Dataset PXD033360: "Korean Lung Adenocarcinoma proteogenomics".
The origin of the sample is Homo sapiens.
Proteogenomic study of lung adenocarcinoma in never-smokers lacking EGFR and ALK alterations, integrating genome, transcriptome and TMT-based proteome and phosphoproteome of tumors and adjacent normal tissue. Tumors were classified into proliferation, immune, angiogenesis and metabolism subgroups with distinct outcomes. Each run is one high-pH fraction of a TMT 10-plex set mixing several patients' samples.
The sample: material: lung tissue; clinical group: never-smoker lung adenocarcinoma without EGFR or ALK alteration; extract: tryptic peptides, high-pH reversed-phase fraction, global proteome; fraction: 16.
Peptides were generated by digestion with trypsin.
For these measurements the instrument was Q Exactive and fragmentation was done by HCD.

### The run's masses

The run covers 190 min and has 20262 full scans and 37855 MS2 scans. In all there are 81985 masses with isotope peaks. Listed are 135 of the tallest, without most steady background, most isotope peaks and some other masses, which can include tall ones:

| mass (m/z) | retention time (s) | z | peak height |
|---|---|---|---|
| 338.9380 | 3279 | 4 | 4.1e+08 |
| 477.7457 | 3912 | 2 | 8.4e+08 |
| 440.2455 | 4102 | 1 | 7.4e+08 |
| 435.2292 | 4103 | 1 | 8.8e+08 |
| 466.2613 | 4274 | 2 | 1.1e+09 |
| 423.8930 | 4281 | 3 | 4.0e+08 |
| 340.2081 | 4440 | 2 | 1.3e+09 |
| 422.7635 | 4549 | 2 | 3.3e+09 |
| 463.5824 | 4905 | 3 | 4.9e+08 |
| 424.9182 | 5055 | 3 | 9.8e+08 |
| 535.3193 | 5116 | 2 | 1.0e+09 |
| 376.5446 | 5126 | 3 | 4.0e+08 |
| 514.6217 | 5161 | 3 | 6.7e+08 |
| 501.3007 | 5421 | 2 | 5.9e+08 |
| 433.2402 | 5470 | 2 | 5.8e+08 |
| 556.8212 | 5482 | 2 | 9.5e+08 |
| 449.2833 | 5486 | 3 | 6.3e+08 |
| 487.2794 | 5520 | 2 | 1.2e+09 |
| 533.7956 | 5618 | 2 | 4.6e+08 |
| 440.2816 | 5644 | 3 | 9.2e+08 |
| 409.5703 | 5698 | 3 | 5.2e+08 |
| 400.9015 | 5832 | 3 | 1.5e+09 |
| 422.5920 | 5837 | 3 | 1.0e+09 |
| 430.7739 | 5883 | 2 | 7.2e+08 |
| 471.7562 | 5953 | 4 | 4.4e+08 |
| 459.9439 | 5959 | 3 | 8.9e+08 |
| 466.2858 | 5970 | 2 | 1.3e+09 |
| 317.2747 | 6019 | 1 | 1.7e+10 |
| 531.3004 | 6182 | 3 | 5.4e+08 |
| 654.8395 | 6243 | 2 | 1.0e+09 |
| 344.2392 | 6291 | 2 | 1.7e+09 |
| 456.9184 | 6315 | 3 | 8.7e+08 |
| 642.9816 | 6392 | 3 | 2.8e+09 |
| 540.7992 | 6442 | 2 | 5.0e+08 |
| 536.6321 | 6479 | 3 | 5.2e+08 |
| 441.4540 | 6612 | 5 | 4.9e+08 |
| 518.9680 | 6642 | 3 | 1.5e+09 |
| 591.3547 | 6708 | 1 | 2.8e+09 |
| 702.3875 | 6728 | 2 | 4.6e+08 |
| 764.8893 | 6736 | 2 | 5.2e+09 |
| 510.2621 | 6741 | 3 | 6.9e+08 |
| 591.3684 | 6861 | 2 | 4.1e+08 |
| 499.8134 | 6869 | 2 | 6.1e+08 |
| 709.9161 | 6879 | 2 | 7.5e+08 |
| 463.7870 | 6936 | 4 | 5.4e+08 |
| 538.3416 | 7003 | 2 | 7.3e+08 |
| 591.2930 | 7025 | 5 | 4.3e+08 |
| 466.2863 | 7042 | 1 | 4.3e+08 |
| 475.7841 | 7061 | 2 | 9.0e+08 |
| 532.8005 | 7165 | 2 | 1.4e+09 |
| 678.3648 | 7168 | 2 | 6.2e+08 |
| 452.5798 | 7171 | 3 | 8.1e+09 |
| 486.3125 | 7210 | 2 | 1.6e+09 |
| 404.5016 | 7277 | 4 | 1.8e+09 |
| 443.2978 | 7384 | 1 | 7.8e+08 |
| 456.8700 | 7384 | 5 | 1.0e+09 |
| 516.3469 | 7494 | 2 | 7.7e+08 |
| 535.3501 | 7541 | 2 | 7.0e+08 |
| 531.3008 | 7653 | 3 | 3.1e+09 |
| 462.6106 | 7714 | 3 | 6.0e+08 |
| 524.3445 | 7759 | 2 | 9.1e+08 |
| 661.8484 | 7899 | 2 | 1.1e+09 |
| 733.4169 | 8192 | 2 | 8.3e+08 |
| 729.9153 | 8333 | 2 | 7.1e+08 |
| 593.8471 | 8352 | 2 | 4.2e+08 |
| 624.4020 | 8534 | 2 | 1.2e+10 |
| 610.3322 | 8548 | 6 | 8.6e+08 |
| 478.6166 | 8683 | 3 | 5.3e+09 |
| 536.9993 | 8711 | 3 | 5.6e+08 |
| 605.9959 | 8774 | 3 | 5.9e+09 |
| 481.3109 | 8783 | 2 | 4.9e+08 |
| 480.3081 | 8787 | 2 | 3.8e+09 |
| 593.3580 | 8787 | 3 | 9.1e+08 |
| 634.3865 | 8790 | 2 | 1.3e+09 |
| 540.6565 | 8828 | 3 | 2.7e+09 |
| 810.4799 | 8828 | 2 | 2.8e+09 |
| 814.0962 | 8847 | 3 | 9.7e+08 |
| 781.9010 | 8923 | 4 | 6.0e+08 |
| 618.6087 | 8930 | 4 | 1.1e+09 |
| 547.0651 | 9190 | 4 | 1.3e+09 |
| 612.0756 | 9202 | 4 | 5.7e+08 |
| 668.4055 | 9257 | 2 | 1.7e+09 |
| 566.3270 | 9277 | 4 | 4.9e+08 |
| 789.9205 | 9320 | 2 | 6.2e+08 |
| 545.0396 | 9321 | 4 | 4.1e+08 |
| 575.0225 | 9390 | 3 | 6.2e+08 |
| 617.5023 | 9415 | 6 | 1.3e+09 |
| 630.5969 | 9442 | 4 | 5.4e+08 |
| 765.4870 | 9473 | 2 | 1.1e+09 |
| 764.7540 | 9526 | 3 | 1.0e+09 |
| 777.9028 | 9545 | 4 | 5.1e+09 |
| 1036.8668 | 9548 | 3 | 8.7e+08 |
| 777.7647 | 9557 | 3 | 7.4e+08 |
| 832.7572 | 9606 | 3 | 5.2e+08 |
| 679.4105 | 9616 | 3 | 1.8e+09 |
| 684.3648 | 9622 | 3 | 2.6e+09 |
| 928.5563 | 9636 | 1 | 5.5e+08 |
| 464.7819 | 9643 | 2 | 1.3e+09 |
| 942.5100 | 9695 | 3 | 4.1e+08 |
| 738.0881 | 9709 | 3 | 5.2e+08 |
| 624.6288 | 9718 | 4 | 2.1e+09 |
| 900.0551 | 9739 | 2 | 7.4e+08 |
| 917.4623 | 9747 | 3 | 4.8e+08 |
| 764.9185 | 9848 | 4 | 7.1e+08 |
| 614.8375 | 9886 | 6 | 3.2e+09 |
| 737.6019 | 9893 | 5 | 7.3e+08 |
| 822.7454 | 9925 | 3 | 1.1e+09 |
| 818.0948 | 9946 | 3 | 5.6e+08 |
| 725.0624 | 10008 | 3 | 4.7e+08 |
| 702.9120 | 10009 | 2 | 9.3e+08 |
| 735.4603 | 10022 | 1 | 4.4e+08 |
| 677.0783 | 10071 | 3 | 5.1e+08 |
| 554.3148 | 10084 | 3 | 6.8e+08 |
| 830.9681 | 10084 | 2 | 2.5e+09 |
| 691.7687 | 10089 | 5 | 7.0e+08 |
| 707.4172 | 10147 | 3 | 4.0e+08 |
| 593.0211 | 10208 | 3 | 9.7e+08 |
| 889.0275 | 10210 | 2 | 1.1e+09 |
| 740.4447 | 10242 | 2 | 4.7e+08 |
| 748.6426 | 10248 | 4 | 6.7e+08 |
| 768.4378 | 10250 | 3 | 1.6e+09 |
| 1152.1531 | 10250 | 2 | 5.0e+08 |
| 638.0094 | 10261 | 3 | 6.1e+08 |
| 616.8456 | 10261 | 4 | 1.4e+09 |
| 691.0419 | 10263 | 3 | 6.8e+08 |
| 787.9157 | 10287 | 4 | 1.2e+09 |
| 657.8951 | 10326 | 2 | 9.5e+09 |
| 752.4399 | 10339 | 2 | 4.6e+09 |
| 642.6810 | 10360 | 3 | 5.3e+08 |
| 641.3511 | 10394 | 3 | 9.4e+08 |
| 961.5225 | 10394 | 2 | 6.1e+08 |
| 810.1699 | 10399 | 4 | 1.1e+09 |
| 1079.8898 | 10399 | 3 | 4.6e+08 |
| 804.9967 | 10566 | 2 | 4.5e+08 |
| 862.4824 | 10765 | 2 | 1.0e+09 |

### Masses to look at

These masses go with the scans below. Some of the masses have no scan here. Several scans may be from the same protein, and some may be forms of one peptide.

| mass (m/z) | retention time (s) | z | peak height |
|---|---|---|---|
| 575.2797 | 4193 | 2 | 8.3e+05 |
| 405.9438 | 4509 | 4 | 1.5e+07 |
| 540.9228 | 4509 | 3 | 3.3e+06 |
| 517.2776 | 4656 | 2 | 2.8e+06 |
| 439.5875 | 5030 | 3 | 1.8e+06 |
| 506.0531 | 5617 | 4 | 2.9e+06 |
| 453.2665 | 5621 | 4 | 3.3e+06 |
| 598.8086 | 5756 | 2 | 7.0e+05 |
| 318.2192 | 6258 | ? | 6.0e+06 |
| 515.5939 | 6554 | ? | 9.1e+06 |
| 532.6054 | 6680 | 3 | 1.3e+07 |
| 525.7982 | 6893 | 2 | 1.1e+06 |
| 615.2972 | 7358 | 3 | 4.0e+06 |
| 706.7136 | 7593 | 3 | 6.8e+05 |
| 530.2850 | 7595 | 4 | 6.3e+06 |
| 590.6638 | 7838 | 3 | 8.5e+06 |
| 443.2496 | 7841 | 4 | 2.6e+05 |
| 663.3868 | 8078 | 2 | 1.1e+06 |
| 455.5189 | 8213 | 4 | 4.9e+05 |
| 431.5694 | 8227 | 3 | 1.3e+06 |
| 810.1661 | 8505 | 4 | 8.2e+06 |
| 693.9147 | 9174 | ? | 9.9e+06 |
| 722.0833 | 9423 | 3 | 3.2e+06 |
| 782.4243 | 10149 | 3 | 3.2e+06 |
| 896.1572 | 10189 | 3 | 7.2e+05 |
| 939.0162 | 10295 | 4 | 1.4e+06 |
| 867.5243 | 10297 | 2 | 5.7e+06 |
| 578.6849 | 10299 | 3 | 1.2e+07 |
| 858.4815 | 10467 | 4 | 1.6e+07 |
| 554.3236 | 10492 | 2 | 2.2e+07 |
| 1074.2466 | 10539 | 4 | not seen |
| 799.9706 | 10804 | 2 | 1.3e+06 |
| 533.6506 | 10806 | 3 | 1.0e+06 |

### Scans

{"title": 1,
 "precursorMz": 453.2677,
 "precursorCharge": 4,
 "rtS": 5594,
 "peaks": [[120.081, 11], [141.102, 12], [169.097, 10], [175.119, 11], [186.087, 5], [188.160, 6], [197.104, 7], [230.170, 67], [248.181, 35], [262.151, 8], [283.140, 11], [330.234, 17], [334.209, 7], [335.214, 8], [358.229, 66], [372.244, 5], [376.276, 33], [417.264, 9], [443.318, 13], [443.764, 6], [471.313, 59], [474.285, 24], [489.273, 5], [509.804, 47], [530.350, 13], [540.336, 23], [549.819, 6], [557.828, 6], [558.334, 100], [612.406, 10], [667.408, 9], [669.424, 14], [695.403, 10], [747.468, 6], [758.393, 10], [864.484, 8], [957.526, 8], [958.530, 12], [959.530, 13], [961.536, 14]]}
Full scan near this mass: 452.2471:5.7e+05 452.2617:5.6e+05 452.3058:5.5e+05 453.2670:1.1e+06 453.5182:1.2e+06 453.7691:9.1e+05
Putative peptide: (tmt)-QLSHPANFGPRK(tmt)
Confidence: firm
Labelled peaks:
376.276: y1
417.264: y5 2+
474.285: y6 2+
509.804: y7 2+
358.229: b1
471.313: b2
695.403: b4
489.273: b7 2+
612.406: y3-NH3
669.424: y4-NH3
335.214: y4-NH3 2+
549.819: y8-NH3 2+
540.336: b3-H2O
959.530: b7-H2O
330.234: a1
443.318: a2
530.350: a3
667.408: a4
141.102: int(PA-CO)
169.097: int(PA)
186.087: int(AN)
283.140: int(PAN)
120.081: imm(F)
230.170: whole tag

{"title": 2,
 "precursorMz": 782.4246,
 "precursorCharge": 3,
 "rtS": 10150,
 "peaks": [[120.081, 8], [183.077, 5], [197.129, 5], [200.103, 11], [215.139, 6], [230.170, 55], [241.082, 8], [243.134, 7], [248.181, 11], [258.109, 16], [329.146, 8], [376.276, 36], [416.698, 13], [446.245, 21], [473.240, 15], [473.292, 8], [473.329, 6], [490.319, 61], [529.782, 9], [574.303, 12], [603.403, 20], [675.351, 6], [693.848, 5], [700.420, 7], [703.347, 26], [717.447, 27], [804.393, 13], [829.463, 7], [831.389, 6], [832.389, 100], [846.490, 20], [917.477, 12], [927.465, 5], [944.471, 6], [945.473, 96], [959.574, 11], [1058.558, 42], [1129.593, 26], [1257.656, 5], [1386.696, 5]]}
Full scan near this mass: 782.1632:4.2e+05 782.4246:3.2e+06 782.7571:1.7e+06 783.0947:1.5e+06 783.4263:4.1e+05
Putative peptide: (tmt)-TDQEELLAQELENLNK(tmt)
Confidence: firm
Labelled peaks:
376.276: y1
490.319: y2
603.403: y3
717.447: y4
846.490: y5
959.574: y6
446.245: b2
574.303: b3
703.347: b4
832.389: b5
945.473: b6
1058.558: b7
1129.593: b8
1257.656: b9
1386.696: b10
473.292: y2-NH3
700.420: y4-NH3
829.463: y5-NH3
927.465: b6-H2O
675.351: a4
804.393: a5
917.477: a6
200.103: int(AQ)
215.139: int(EL-CO)
243.134: int(EL)
258.109: int(QE)
329.146: int(AQE)
230.170: whole tag

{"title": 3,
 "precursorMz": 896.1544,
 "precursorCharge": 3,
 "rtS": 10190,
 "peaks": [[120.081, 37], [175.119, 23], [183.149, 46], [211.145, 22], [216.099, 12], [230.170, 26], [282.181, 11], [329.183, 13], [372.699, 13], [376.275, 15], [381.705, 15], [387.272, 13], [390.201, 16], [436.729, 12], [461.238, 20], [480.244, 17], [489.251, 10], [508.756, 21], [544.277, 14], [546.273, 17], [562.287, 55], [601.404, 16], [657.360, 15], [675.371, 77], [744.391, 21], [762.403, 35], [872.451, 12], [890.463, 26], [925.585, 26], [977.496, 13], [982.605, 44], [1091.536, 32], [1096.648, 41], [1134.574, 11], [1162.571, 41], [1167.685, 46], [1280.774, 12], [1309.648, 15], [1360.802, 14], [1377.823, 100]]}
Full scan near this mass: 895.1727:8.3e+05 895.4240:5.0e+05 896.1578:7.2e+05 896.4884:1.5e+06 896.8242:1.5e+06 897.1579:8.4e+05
Putative peptide: (tmt)-C(cam)ATLSQSGGAFPIANGPNLTLLVR
Confidence: firm
Labelled peaks:
175.119: y1
387.272: y3
601.404: y5
925.585: y8
982.605: y9
1096.648: y10
1167.685: y11
1280.774: y12
1377.823: y13
390.201: b1
461.238: b2
562.287: b3
675.371: b4
762.403: b5
890.463: b6
977.496: b7
1091.536: b9
1162.571: b10
1309.648: b11
1360.802: y13-NH3
544.277: b3-H2O
657.360: b4-H2O
744.391: b5-H2O
872.451: b6-H2O
1134.574: a10
183.149: int(PI-CO)
211.145: int(PI)
216.099: int(SQ)
282.181: int(PIA)
329.183: int(LSQ)
120.081: imm(F)
230.170: whole tag

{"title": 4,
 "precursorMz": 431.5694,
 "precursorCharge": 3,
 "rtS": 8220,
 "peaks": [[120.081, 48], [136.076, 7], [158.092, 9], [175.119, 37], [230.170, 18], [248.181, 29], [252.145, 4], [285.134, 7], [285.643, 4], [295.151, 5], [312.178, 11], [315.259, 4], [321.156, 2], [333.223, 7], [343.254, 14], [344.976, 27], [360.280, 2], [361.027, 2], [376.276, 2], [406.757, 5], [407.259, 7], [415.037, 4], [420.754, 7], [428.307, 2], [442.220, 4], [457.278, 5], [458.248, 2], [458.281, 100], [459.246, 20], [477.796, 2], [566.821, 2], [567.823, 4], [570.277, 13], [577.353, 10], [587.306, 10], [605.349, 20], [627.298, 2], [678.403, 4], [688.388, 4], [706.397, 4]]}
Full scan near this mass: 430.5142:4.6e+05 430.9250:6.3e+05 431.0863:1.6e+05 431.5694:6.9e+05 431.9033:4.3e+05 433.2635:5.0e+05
Putative peptide: (tmt)-LDFTQFHR
Confidence: firm
Labelled peaks:
175.119: y1
312.178: y2
459.246: y3
587.306: y4
343.254: b1
458.281: b2
605.349: b3
706.397: b4
158.092: y1-NH3
295.151: y2-NH3
442.220: y3-NH3
570.277: y4-NH3
285.643: y4-NH3 2+
688.388: b4-H2O
315.259: a1
577.353: a3
678.403: a4
285.134: int(FH)
120.081: imm(F)
230.170: whole tag

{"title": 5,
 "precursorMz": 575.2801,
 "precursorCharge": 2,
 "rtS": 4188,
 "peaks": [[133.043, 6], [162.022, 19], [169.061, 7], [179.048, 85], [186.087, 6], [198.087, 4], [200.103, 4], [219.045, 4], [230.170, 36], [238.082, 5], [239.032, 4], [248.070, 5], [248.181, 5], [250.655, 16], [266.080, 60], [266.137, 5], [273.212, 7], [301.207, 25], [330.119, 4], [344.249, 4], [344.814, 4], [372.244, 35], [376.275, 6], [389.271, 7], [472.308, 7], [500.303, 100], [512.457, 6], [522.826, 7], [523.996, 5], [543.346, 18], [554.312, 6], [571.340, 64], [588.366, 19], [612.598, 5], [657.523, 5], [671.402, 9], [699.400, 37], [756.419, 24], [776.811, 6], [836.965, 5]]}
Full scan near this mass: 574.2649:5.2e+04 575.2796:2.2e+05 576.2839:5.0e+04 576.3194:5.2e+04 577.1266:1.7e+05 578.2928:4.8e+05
Putative peptide: (tmt)-AAQAQGQSC(cam)
Confidence: firm
Labelled peaks:
179.048: y1
266.080: y2
301.207: b1
372.244: b2
500.303: b3
571.340: b4
699.400: b5
756.419: b6
248.070: y2-H2O
554.312: b4-NH3
273.212: a1
344.249: a2
472.308: a3
543.346: a4
671.402: a5
186.087: int(QG)
200.103: int(AQ)
133.043: imm(C(cam))
230.170: whole tag

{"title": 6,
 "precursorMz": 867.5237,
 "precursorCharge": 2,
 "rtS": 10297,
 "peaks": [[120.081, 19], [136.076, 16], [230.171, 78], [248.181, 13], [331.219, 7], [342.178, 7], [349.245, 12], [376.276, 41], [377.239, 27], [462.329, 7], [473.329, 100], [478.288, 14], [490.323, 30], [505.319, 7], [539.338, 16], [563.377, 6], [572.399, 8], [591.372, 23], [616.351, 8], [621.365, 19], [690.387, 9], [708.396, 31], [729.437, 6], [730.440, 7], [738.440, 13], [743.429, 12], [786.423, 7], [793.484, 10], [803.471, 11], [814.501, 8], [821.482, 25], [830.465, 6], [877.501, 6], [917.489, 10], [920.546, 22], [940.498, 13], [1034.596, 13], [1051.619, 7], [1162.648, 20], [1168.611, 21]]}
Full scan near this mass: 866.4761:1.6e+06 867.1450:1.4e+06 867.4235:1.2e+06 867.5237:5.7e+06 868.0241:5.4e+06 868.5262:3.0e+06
Putative peptide: (tmt)-FLMSLVNQVPK(tmt)
Confidence: firm
Labelled peaks:
376.276: y1
473.329: y2
572.399: y3
814.501: y5
377.239: b1
490.323: b2
621.365: b3
708.396: b4
821.482: b5
920.546: b6
1034.596: b7
1162.648: b8
505.319: y7-NH3 2+
690.387: b4-H2O
803.471: b5-H2O
349.245: a1
462.329: a2
793.484: a5
342.178: int(VNQ)
120.081: imm(F)
230.171: whole tag

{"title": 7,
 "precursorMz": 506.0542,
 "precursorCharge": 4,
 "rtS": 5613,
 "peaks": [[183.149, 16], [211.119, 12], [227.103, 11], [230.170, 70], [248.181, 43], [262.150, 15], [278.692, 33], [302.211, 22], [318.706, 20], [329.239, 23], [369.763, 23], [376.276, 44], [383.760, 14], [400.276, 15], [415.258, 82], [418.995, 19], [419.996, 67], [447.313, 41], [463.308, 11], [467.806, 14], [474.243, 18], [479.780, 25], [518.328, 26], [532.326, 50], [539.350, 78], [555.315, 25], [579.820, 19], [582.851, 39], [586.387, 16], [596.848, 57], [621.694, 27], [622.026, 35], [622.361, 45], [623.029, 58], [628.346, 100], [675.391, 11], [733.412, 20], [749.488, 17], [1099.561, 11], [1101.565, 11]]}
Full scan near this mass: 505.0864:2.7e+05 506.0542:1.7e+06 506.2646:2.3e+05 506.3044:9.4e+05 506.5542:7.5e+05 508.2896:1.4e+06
Putative peptide: (tmt)-VARPLPAEEPERAK(tmt)
Confidence: firm
Labelled peaks:
376.276: y1
447.313: y2
302.211: y3 2+
415.258: y5 2+
479.780: y6 2+
579.820: y8 2+
628.346: y9 2+
733.412: y11 2+
329.239: b1
400.276: b2
278.692: b3 2+
383.760: b5 2+
467.806: b7 2+
532.326: b8 2+
596.848: b9 2+
586.387: y3-NH3
539.350: b3-NH3
318.706: b4-NH3 2+
749.488: b5-NH3
227.103: int(EP)
230.170: whole tag

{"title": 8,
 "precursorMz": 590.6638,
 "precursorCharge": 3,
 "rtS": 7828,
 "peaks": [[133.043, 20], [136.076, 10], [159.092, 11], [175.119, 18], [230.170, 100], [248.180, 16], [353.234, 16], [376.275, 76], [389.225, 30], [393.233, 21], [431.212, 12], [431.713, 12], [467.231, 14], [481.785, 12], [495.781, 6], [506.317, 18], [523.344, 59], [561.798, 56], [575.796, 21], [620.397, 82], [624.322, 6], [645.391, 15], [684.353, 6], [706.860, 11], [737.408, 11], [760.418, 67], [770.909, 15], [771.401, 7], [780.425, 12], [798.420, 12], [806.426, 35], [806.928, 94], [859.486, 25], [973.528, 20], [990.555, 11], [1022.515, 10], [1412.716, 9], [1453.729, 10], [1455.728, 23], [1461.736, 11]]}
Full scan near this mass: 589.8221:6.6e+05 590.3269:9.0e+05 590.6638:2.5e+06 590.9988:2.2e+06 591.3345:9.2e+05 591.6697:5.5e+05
Putative peptide: (tmt)-YLRDVNC(cam)PFK(tmt)
Confidence: firm
Labelled peaks:
376.275: y1
523.344: y2
620.397: y3
780.425: y4
393.233: b1
506.317: b2
389.225: b4 2+
990.555: b6
495.781: b6 2+
575.796: b7 2+
624.322: b8 2+
645.391: b3-NH3
760.418: b4-NH3
859.486: b5-NH3
973.528: b6-NH3
133.043: imm(C(cam))
136.076: imm(Y)
230.170: whole tag

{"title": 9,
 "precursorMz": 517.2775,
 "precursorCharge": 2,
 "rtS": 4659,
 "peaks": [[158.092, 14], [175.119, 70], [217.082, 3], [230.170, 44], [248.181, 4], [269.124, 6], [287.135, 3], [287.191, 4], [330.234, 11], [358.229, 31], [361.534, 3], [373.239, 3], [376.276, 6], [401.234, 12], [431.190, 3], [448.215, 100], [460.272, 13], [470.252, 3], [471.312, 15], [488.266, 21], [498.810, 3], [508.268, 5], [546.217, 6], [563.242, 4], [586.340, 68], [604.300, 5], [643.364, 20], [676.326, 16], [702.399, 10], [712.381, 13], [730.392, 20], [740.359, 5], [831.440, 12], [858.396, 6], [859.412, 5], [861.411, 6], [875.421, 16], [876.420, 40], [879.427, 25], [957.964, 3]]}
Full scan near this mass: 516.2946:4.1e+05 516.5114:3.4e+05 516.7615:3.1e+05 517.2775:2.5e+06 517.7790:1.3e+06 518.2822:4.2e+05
Putative peptide: (tmt)-QLDGSER
Confidence: firm
Labelled peaks:
175.119: y1
448.215: y4
563.242: y5
676.326: y6
358.229: b1
471.312: b2
586.340: b3
643.364: b4
730.392: b5
158.092: y1-NH3
287.135: y2-NH3
431.190: y4-NH3
546.217: y5-NH3
712.381: b5-H2O
330.234: a1
702.399: a5
508.268: precursor-H2O 2+
217.082: int(SE)
230.170: whole tag

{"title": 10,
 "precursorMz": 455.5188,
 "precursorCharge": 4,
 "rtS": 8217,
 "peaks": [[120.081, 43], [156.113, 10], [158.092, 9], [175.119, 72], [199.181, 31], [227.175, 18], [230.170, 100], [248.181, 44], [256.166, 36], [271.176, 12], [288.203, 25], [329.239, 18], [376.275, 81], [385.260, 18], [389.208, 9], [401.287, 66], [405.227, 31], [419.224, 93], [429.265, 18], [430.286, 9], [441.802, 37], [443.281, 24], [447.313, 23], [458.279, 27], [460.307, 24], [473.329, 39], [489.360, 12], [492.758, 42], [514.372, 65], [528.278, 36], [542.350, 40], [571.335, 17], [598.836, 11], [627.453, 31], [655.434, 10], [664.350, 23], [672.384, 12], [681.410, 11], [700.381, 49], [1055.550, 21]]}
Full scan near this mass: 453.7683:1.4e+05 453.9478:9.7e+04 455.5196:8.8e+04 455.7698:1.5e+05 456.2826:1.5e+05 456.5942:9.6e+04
Putative peptide: (tmt)-VGGQEHFAHLLILR
Confidence: firm
Labelled peaks:
175.119: y1
288.203: y2
401.287: y3
514.372: y4
627.453: y5
329.239: b1
443.281: b3
571.335: b4
700.381: b5
419.224: b6 2+
492.758: b7 2+
1055.550: b8
528.278: b8 2+
158.092: y1-NH3
271.176: y2-NH3
672.384: a5
199.181: int(LL-CO)
227.175: int(LL)
120.081: imm(F)
230.170: whole tag

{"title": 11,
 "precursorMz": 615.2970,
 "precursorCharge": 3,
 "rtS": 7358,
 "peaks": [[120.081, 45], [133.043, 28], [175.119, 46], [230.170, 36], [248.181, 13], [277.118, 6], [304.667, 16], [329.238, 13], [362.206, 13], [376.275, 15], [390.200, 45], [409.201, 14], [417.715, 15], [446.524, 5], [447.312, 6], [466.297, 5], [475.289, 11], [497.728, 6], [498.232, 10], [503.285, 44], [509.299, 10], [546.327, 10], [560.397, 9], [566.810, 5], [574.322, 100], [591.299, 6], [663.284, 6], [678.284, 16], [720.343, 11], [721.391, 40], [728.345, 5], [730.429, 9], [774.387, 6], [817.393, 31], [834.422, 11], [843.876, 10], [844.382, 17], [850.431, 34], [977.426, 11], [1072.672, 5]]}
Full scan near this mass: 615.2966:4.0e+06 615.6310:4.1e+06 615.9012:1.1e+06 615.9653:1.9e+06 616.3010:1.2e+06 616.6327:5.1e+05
Putative peptide: (tmt)-C(cam)LAFEC(cam)PENYRR
Confidence: firm
Labelled peaks:
175.119: y1
304.667: y4 2+
834.422: y6
417.715: y6 2+
497.728: y7 2+
390.200: b1
503.285: b2
574.322: b3
721.391: b4
850.431: b5
591.299: y4-NH3
720.343: y5-NH3
817.393: y6-NH3
409.201: y6-NH3 2+
977.426: y7-NH3
362.206: a1
475.289: a2
546.327: a3
277.118: int(FE)
120.081: imm(F)
133.043: imm(C(cam))
230.170: whole tag

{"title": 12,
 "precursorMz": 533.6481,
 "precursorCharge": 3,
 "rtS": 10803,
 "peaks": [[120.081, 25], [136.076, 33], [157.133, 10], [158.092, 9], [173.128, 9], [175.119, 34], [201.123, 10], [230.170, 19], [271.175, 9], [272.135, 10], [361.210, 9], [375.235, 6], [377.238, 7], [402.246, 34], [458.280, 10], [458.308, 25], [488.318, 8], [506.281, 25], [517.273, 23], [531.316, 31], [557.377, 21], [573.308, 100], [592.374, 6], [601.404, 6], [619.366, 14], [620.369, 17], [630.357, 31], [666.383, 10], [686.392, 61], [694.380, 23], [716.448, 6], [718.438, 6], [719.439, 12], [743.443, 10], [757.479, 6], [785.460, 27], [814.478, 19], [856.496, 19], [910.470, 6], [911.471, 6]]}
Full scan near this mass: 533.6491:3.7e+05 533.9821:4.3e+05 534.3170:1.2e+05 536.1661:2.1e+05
Putative peptide: (tmt)-LDN(deam)LVAILDINR
Confidence: firm
Labelled peaks:
175.119: y1
402.246: y3
517.273: y4
630.357: y5
743.443: y6
814.478: y7
458.280: b2
573.308: b3
686.392: b4
785.460: b5
856.496: b6
158.092: y1-NH3
272.135: y2-NH3
230.170: whole tag

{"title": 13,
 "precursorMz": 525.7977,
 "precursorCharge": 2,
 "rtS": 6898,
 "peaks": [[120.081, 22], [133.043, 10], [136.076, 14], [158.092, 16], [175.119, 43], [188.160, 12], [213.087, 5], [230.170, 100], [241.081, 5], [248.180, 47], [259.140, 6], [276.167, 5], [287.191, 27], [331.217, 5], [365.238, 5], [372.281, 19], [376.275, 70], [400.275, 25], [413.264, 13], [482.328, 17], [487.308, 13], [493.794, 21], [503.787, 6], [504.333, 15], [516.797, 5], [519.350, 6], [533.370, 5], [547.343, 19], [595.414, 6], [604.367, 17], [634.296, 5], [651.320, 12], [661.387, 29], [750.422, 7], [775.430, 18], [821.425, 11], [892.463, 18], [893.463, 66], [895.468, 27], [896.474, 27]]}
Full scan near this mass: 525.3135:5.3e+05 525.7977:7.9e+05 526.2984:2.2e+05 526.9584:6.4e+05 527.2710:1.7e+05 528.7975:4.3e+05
Putative peptide: (tmt)-GLFGGNTR
Confidence: firm
Labelled peaks:
175.119: y1
276.167: y2
651.320: y6
287.191: b1
400.275: b2
547.343: b3
604.367: b4
661.387: b5
775.430: b6
158.092: y1-NH3
259.140: y2-NH3
634.296: y6-NH3
372.281: a2
519.350: a3
516.797: precursor-H2O 2+
120.081: imm(F)
230.170: whole tag

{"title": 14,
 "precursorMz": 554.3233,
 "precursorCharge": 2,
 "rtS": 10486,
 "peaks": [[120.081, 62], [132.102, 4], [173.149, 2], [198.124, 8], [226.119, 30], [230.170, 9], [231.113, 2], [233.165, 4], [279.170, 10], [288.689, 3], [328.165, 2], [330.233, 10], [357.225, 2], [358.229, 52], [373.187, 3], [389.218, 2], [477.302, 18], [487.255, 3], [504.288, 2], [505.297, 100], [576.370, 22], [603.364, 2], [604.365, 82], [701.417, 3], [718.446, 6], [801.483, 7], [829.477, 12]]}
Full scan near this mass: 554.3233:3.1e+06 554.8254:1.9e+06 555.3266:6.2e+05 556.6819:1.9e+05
Putative peptide: (tmt)-QFVPQFI
Confidence: firm
Labelled peaks:
132.102: y1
279.170: y2
358.229: b1
505.297: b2
604.365: b3
701.417: b4
829.477: b5
389.218: y3-H2O
487.255: y4-NH3
330.233: a1
477.302: a2
576.370: a3
801.483: a5
198.124: int(PQ-CO)
226.119: int(PQ)
373.187: int(PQF)
120.081: imm(F)
230.170: whole tag

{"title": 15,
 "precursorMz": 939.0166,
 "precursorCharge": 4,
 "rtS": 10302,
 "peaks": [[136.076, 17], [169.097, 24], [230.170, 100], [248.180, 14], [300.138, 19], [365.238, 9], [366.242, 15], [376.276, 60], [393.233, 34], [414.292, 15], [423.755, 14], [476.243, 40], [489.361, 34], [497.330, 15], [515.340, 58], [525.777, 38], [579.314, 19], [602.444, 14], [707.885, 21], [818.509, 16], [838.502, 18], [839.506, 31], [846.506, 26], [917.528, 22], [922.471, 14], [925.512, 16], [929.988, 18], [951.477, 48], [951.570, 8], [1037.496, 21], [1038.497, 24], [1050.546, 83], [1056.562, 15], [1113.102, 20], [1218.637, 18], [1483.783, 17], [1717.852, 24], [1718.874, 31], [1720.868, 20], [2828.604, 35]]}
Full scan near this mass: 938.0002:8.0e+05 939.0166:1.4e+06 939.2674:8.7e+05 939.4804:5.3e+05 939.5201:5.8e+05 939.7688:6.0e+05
Putative peptide: (tmt)-AITPPHPASQANIIFDITEGNLRDSFDIIK(tmt) via the M+1 peak
Confidence: good
Labelled peaks:
376.276: y1
489.361: y2
602.444: y3
951.570: y6
925.512: y14 2+
1056.562: y16 2+
1113.102: y17 2+
414.292: b2
515.340: b3
846.506: b6
423.755: b6 2+
707.885: b12 2+
497.330: b3-H2O
818.509: a6
230.170: whole tag

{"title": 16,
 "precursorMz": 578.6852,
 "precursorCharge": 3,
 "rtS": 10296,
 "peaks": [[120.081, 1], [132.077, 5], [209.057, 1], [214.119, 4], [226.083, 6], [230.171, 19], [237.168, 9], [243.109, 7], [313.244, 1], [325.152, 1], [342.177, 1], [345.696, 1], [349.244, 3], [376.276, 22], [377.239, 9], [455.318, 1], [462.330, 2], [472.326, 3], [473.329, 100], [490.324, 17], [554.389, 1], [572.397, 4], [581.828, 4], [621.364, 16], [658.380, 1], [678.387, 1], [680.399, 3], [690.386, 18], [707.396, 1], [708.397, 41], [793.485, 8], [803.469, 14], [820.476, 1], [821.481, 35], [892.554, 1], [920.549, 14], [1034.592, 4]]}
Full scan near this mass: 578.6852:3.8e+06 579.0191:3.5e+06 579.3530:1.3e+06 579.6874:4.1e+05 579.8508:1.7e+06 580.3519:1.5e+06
Same neutral mass as scan 6, in a different charge state and at about the same time. Shared peaks include that scan's b3, b4, b5, b6, b7, y1, y2 and y3.
Putative peptide: (tmt)-FLMSLVNQVPK(tmt)
Confidence: firm
Labelled peaks:
376.276: y1
473.329: y2
237.168: y2 2+
572.397: y3
377.239: b1
490.324: b2
621.364: b3
708.397: b4
821.481: b5
920.549: b6
1034.592: b7
455.318: y2-H2O
554.389: y3-H2O
690.386: b4-H2O
803.469: b5-H2O
349.244: a1
462.330: a2
680.399: a4
793.485: a5
892.554: a6
214.119: int(VN)
243.109: int(NQ)
342.177: int(VNQ)
120.081: imm(F)
230.171: whole tag

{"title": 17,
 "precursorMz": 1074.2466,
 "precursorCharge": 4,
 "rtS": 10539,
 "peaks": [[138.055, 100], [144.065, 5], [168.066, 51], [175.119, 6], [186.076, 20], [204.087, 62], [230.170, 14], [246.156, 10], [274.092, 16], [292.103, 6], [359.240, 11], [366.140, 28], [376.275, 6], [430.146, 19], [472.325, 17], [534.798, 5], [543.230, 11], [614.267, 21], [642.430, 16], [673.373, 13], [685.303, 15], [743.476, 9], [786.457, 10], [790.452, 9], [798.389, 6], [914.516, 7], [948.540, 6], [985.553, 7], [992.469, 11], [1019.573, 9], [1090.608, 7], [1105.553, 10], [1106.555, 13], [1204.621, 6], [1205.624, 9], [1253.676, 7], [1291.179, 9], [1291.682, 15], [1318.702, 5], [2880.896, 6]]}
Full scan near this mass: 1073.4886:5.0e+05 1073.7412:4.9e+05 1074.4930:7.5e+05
Putative peptide: unknown

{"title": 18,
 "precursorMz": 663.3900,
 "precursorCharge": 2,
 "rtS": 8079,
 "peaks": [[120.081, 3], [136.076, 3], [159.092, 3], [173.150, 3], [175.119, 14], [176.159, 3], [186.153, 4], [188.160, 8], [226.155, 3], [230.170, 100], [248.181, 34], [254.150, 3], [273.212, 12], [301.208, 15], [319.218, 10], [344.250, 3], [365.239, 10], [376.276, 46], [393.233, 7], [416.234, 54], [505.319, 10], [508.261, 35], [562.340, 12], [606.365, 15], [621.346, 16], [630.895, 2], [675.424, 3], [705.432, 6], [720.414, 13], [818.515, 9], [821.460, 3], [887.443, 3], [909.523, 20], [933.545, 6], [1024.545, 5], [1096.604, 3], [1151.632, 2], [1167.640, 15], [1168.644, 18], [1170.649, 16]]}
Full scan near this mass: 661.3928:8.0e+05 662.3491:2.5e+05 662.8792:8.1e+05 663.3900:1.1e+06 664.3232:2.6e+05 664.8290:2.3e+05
Putative peptide: (tmt)-YDLVTEK(tmt)
Confidence: firm
Labelled peaks:
376.276: y1
505.319: y2
606.365: y3
705.432: y4
818.515: y5
933.545: y6
393.233: b1
508.261: b2
621.346: b3
720.414: b4
821.460: b5
365.239: a1
136.076: imm(Y)
230.170: whole tag

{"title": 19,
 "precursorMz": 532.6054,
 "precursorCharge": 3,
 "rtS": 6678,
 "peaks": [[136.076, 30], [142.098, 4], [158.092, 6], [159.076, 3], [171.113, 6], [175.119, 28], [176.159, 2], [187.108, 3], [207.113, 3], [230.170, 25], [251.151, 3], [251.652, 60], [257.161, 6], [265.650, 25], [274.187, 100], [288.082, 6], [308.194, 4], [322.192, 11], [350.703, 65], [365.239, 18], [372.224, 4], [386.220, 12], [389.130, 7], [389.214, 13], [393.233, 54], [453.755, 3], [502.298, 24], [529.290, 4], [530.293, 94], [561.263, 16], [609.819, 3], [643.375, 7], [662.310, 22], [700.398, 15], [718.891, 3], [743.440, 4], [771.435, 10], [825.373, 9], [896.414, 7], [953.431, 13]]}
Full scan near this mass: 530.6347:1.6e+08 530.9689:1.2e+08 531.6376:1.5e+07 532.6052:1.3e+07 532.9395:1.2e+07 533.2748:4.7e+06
Putative peptide: (tmt)-YHLGAYTGDDVR
Confidence: firm
Labelled peaks:
175.119: y1
274.187: y2
389.214: y3
561.263: y5
662.310: y6
825.373: y7
896.414: y8
953.431: y9
393.233: b1
530.293: b2
265.650: b2 2+
643.375: b3
322.192: b3 2+
700.398: b4
350.703: b4 2+
771.435: b5
386.220: b5 2+
158.092: y1-NH3
257.161: y2-NH3
365.239: a1
502.298: a2
743.440: a5
159.076: int(TG)
171.113: int(LG)
251.151: int(HL)
288.082: int(GDD)
389.130: int(TGDD)
136.076: imm(Y)
230.170: whole tag

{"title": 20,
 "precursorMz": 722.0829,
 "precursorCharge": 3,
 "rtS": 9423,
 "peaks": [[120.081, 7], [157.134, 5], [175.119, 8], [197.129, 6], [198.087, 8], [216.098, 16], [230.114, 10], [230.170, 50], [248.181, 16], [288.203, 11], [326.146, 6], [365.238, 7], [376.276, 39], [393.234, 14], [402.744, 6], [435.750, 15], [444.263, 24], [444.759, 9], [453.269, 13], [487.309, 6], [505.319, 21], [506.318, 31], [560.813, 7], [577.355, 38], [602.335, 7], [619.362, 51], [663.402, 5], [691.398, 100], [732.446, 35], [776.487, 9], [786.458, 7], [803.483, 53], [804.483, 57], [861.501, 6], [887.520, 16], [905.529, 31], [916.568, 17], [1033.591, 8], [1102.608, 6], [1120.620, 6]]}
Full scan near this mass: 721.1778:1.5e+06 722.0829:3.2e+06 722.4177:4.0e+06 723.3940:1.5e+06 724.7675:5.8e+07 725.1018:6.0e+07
Putative peptide: (tmt)-YLANLTQSQIALNEK(tmt)
Confidence: firm
Labelled peaks:
376.276: y1
505.319: y2
619.362: y3
732.446: y4
803.483: y5
916.568: y6
393.234: b1
506.318: b2
577.355: b3
691.398: b4
804.483: b5
905.529: b6
1033.591: b7
1120.620: b8
487.309: y2-H2O
602.335: y3-NH3
887.520: b6-H2O
1102.608: b8-H2O
365.238: a1
663.402: a4
776.487: a5
198.087: int(QS-H2O)
216.098: int(QS)
230.114: int(TQ)
230.170: whole tag

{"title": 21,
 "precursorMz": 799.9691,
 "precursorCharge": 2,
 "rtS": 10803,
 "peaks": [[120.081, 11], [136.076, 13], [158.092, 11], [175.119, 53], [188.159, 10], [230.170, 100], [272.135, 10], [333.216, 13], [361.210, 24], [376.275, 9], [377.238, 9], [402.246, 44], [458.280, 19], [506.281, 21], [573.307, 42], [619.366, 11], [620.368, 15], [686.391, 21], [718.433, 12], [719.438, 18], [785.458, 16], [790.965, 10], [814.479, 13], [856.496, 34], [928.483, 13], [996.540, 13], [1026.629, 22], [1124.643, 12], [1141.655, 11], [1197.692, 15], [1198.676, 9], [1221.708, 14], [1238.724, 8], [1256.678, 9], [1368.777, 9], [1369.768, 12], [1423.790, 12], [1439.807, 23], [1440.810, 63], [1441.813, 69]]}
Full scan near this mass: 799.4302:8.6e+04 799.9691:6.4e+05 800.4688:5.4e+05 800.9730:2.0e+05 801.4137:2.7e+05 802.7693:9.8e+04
Same neutral mass as scan 12, at another charge and at about the same time. Recurring here: scan 12's b2, b3, b4, b5, b6, y1, y3 and y7.
Putative peptide: (tmt)-LDN(deam)LVAILDINR
Confidence: firm
Labelled peaks:
175.119: y1
402.246: y3
814.479: y7
1026.629: y9
1141.655: y10
1256.678: y11
458.280: b2
573.307: b3
686.391: b4
785.458: b5
856.496: b6
1197.692: b9
158.092: y1-NH3
272.135: y2-NH3
790.965: precursor-H2O 2+
230.170: whole tag

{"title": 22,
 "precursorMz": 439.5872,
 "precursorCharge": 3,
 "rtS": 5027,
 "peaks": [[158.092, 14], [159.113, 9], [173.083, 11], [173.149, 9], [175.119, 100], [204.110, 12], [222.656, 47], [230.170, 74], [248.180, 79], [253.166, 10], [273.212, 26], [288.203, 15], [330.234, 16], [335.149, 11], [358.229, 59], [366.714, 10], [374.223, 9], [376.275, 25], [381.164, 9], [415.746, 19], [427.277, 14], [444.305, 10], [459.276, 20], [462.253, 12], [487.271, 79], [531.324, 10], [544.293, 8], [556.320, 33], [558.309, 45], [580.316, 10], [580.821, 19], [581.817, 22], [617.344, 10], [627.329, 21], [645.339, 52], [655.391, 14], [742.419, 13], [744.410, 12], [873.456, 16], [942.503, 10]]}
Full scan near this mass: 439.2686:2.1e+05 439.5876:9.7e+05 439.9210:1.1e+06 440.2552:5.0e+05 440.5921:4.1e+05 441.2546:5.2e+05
Putative peptide: (tmt)-QEASVELRR
Confidence: firm
Labelled peaks:
175.119: y1
444.305: y3
222.656: y3 2+
415.746: y7 2+
358.229: b1
487.271: b2
558.309: b3
645.339: b4
744.410: b5
873.456: b6
158.092: y1-NH3
427.277: y3-NH3
556.320: y4-NH3
655.391: y5-NH3
742.419: y6-NH3
942.503: y8-NH3
627.329: b4-H2O
330.234: a1
459.276: a2
617.344: a4
230.170: whole tag

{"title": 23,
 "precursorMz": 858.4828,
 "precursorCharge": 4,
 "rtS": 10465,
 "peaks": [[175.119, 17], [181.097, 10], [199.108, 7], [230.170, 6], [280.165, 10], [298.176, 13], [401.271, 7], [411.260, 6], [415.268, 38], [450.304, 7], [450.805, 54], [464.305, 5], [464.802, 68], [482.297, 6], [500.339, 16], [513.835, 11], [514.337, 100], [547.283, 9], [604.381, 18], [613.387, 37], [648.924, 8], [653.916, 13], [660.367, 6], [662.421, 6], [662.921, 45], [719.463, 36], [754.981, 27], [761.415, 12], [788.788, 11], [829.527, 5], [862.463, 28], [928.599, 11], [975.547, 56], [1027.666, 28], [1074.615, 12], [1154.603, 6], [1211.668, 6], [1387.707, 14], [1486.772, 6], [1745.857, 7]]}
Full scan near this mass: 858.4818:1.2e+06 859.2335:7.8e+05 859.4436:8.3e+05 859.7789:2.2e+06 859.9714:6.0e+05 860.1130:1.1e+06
Putative peptide: (tmt)-K(tmt)QNVVPTVLALGSDVDM(ox)DVLTTLSLGDR
Confidence: good
Labelled peaks:
175.119: y1
547.283: y5
660.367: y6
761.415: y7
862.463: y8
975.547: y9
1074.615: y10
829.527: b3
415.268: b3 2+
928.599: b4
464.802: b4 2+
1027.666: b5
514.337: b5 2+
613.387: b7 2+
662.921: b8 2+
719.463: b9 2+
754.981: b10 2+
1387.707: y13-CH4SO
1486.772: y14-CH4SO
1745.857: y17-CH4SO
604.381: b7-H2O 2+
653.916: b8-H2O 2+
181.097: int(PT-H2O)
199.108: int(PT)
280.165: int(VPT-H2O)
298.176: int(VPT)
411.260: int(PTVL)
482.297: int(PTVLA)
230.170: whole tag

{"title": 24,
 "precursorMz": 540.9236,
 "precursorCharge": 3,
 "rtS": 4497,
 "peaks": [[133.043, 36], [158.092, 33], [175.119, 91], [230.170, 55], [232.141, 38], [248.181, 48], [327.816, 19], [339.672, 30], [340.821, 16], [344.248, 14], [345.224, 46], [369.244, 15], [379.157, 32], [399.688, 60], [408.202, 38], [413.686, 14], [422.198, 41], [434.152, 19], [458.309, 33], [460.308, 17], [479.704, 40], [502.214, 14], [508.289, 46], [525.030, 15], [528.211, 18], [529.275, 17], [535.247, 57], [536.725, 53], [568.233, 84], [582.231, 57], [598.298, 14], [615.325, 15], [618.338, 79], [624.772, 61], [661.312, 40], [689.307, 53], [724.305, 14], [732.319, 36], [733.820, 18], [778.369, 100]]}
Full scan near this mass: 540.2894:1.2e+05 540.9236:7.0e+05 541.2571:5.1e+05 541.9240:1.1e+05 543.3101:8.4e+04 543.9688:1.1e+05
Putative peptide: (tmt)-RC(cam)C(cam)HC(cam)C(cam)LLGR
Confidence: firm
Labelled peaks:
175.119: y1
232.141: y2
345.224: y3
458.309: y4
618.338: y5
778.369: y6
422.198: b4 2+
502.214: b5 2+
582.231: b6 2+
158.092: y1-NH3
529.275: b2-NH3
689.307: b3-NH3
413.686: b4-NH3 2+
535.247: precursor-NH3 3+
434.152: int(C(cam)C(cam)L)
133.043: imm(C(cam))
230.170: whole tag

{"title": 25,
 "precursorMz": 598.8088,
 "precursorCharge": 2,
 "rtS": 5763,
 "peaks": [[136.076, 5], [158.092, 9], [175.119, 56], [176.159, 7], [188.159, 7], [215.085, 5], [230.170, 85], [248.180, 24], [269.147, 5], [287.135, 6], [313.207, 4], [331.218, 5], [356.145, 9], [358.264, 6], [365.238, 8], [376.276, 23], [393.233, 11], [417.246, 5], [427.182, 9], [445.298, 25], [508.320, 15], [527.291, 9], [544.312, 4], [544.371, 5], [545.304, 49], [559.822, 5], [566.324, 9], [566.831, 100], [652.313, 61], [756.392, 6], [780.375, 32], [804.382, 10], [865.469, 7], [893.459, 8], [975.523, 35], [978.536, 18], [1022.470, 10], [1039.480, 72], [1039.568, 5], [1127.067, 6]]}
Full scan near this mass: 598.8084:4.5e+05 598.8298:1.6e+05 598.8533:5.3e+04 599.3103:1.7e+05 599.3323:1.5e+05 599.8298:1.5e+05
Putative peptide: (tmt)-YSGDQLER
Confidence: firm
Labelled peaks:
175.119: y1
417.246: y3
545.304: y4
804.382: y7
393.233: b1
652.313: b4
780.375: b5
893.459: b6
158.092: y1-NH3
287.135: y2-NH3
527.291: y4-H2O
365.238: a1
136.076: imm(Y)
230.170: whole tag

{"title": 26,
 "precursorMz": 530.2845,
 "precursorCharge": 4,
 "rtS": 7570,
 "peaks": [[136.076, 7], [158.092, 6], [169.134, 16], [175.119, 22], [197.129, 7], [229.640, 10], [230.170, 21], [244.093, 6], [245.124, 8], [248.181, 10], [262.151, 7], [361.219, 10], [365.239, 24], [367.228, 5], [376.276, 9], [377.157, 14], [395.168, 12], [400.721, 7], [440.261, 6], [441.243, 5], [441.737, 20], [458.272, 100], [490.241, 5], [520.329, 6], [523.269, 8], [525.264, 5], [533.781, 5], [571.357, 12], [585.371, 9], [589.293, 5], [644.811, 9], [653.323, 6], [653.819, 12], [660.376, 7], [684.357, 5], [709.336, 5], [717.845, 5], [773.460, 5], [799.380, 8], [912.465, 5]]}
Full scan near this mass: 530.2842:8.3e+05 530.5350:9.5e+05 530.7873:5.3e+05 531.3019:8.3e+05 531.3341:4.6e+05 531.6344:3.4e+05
Putative peptide: (tmt)-EQHLYYQDQLLPVSR
Confidence: firm
Labelled peaks:
175.119: y1
262.151: y2
361.219: y3
458.272: y4
229.640: y4 2+
571.357: y5
653.819: b8 2+
717.845: b9 2+
158.092: y1-NH3
245.124: y2-NH3
440.261: y4-H2O
441.243: y4-NH3
441.737: b5-H2O 2+
523.269: b6-H2O 2+
644.811: b8-H2O 2+
709.336: b9-NH3 2+
169.134: int(PV-CO)
197.129: int(PV)
244.093: int(QD)
136.076: imm(Y)
230.170: whole tag

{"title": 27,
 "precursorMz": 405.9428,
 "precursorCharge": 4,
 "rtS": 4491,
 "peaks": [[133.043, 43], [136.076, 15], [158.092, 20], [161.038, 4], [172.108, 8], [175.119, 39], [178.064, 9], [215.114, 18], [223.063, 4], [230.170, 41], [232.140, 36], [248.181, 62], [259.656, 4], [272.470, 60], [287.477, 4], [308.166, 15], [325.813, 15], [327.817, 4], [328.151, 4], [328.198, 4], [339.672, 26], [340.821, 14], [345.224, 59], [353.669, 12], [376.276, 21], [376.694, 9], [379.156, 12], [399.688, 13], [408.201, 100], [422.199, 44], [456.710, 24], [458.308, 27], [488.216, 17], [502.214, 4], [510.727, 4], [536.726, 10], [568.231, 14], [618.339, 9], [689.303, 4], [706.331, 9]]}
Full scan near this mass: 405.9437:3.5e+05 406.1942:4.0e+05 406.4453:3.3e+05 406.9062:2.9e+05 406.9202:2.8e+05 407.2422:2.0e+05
The same neutral mass as scan 24, in a different charge state and at about the same time. The peaks in common include scan 24's b4 2+, b5 2+, y1, y2, y3, y4 and y5.
Putative peptide: (tmt)-RC(cam)C(cam)HC(cam)C(cam)LLGR
Confidence: firm
Labelled peaks:
175.119: y1
232.140: y2
345.224: y3
458.308: y4
618.339: y5
706.331: b3
353.669: b3 2+
422.199: b4 2+
502.214: b5 2+
158.092: y1-NH3
215.114: y2-NH3
328.198: y3-NH3
689.303: b3-NH3
133.043: imm(C(cam))
230.170: whole tag

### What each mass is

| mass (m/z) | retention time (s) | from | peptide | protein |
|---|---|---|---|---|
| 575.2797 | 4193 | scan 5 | (tmt)-AAQAQGQSC(cam) | FBLN1 |
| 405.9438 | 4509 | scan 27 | (tmt)-RC(cam)C(cam)HC(cam)C(cam)LLGR | FBLN1 |
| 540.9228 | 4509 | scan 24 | (tmt)-RC(cam)C(cam)HC(cam)C(cam)LLGR | FBLN1 |
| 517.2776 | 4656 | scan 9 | (tmt)-QLDGSER | UBE3C |
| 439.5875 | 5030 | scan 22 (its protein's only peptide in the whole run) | (tmt)-QEASVELRR | SHROOM2 (rests on one peptide) |
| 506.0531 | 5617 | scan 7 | (tmt)-VARPLPAEEPERAK(tmt) | DNMT1 |
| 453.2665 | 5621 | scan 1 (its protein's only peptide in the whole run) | (tmt)-QLSHPANFGPRK(tmt) | MRPS25 (rests on one peptide) |
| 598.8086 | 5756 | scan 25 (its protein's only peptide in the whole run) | (tmt)-YSGDQLER | BCL2L14 (rests on one peptide) |
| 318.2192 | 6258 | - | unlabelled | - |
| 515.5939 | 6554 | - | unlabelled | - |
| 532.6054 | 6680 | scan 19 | (tmt)-YHLGAYTGDDVR | TPSB2 (or a close relative) |
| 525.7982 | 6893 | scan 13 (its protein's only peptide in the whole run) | (tmt)-GLFGGNTR | NAPB (rests on one peptide) |
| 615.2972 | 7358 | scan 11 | (tmt)-C(cam)LAFEC(cam)PENYRR | FBLN1 |
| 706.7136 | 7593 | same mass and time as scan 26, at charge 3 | (tmt)-EQHLYYQDQLLPVSR | TPSB2 (or a close relative) |
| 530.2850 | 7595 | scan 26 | (tmt)-EQHLYYQDQLLPVSR | TPSB2 (or a close relative) |
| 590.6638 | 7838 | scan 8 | (tmt)-YLRDVNC(cam)PFK(tmt) | RTRAF |
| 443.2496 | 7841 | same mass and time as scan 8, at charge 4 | (tmt)-YLRDVNC(cam)PFK(tmt) | RTRAF |
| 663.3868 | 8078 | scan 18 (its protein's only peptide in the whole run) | (tmt)-YDLVTEK(tmt) | SIL1 (rests on one peptide) |
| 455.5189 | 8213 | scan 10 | (tmt)-VGGQEHFAHLLILR | ORM1 |
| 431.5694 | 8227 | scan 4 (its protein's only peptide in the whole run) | (tmt)-LDFTQFHR | CTIF (rests on one peptide) |
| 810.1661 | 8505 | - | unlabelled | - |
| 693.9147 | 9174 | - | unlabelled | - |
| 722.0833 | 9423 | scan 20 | (tmt)-YLANLTQSQIALNEK(tmt) | EIF3F |
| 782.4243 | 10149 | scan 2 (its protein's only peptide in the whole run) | (tmt)-TDQEELLAQELENLNK(tmt) | PDE4A (rests on one peptide) |
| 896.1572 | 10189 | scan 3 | (tmt)-C(cam)ATLSQSGGAFPIANGPNLTLLVR | UBE3C |
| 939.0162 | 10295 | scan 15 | (tmt)-AITPPHPASQANIIFDITEGNLRDSFDIIK(tmt) via the M+1 peak | FBLN1 |
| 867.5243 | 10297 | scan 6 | (tmt)-FLMSLVNQVPK(tmt) | EIF3F |
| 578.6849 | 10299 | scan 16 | (tmt)-FLMSLVNQVPK(tmt) | EIF3F |
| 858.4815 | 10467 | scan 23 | (tmt)-K(tmt)QNVVPTVLALGSDVDM(ox)DVLTTLSLGDR | COL6A2 |
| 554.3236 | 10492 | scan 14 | (tmt)-QFVPQFI | COL6A2 |
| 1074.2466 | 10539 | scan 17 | unlabelled | - |
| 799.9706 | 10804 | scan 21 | (tmt)-LDN(deam)LVAILDINR | TKT |
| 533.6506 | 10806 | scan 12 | (tmt)-LDN(deam)LVAILDINR | TKT |

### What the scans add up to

- Scans 3 and 9: 2 peptides of Ubiquitin-protein ligase E3C (UBE3C, Q15386). These scans cover residues 76-99 and 131-137 of its 1083 residues.
- Scans 5, 11, 15, 24 and 27: 4 peptides of Fibulin-1 (FBLN1, P23142). These scans cover residues 108-126, 551-562 and 620-649 of its 703 residues.
- Scans 6, 16 and 20: 2 peptides of Eukaryotic translation initiation factor 3 subunit F (EIF3F, O00303). These scans cover residues 307-317 and 339-353 of its 357 residues.
- Scans 14 and 23: 2 peptides of Collagen alpha-2(VI) chain (COL6A2, P12110). These scans cover residues 72-78 and 966-993 of its 1019 residues.
- Scans 19 and 26: 2 peptides of Tryptase beta-2 (TPSB2, P20231). These scans cover residues 92-106 and 192-203 of its 275 residues. Each could also come from a close relative.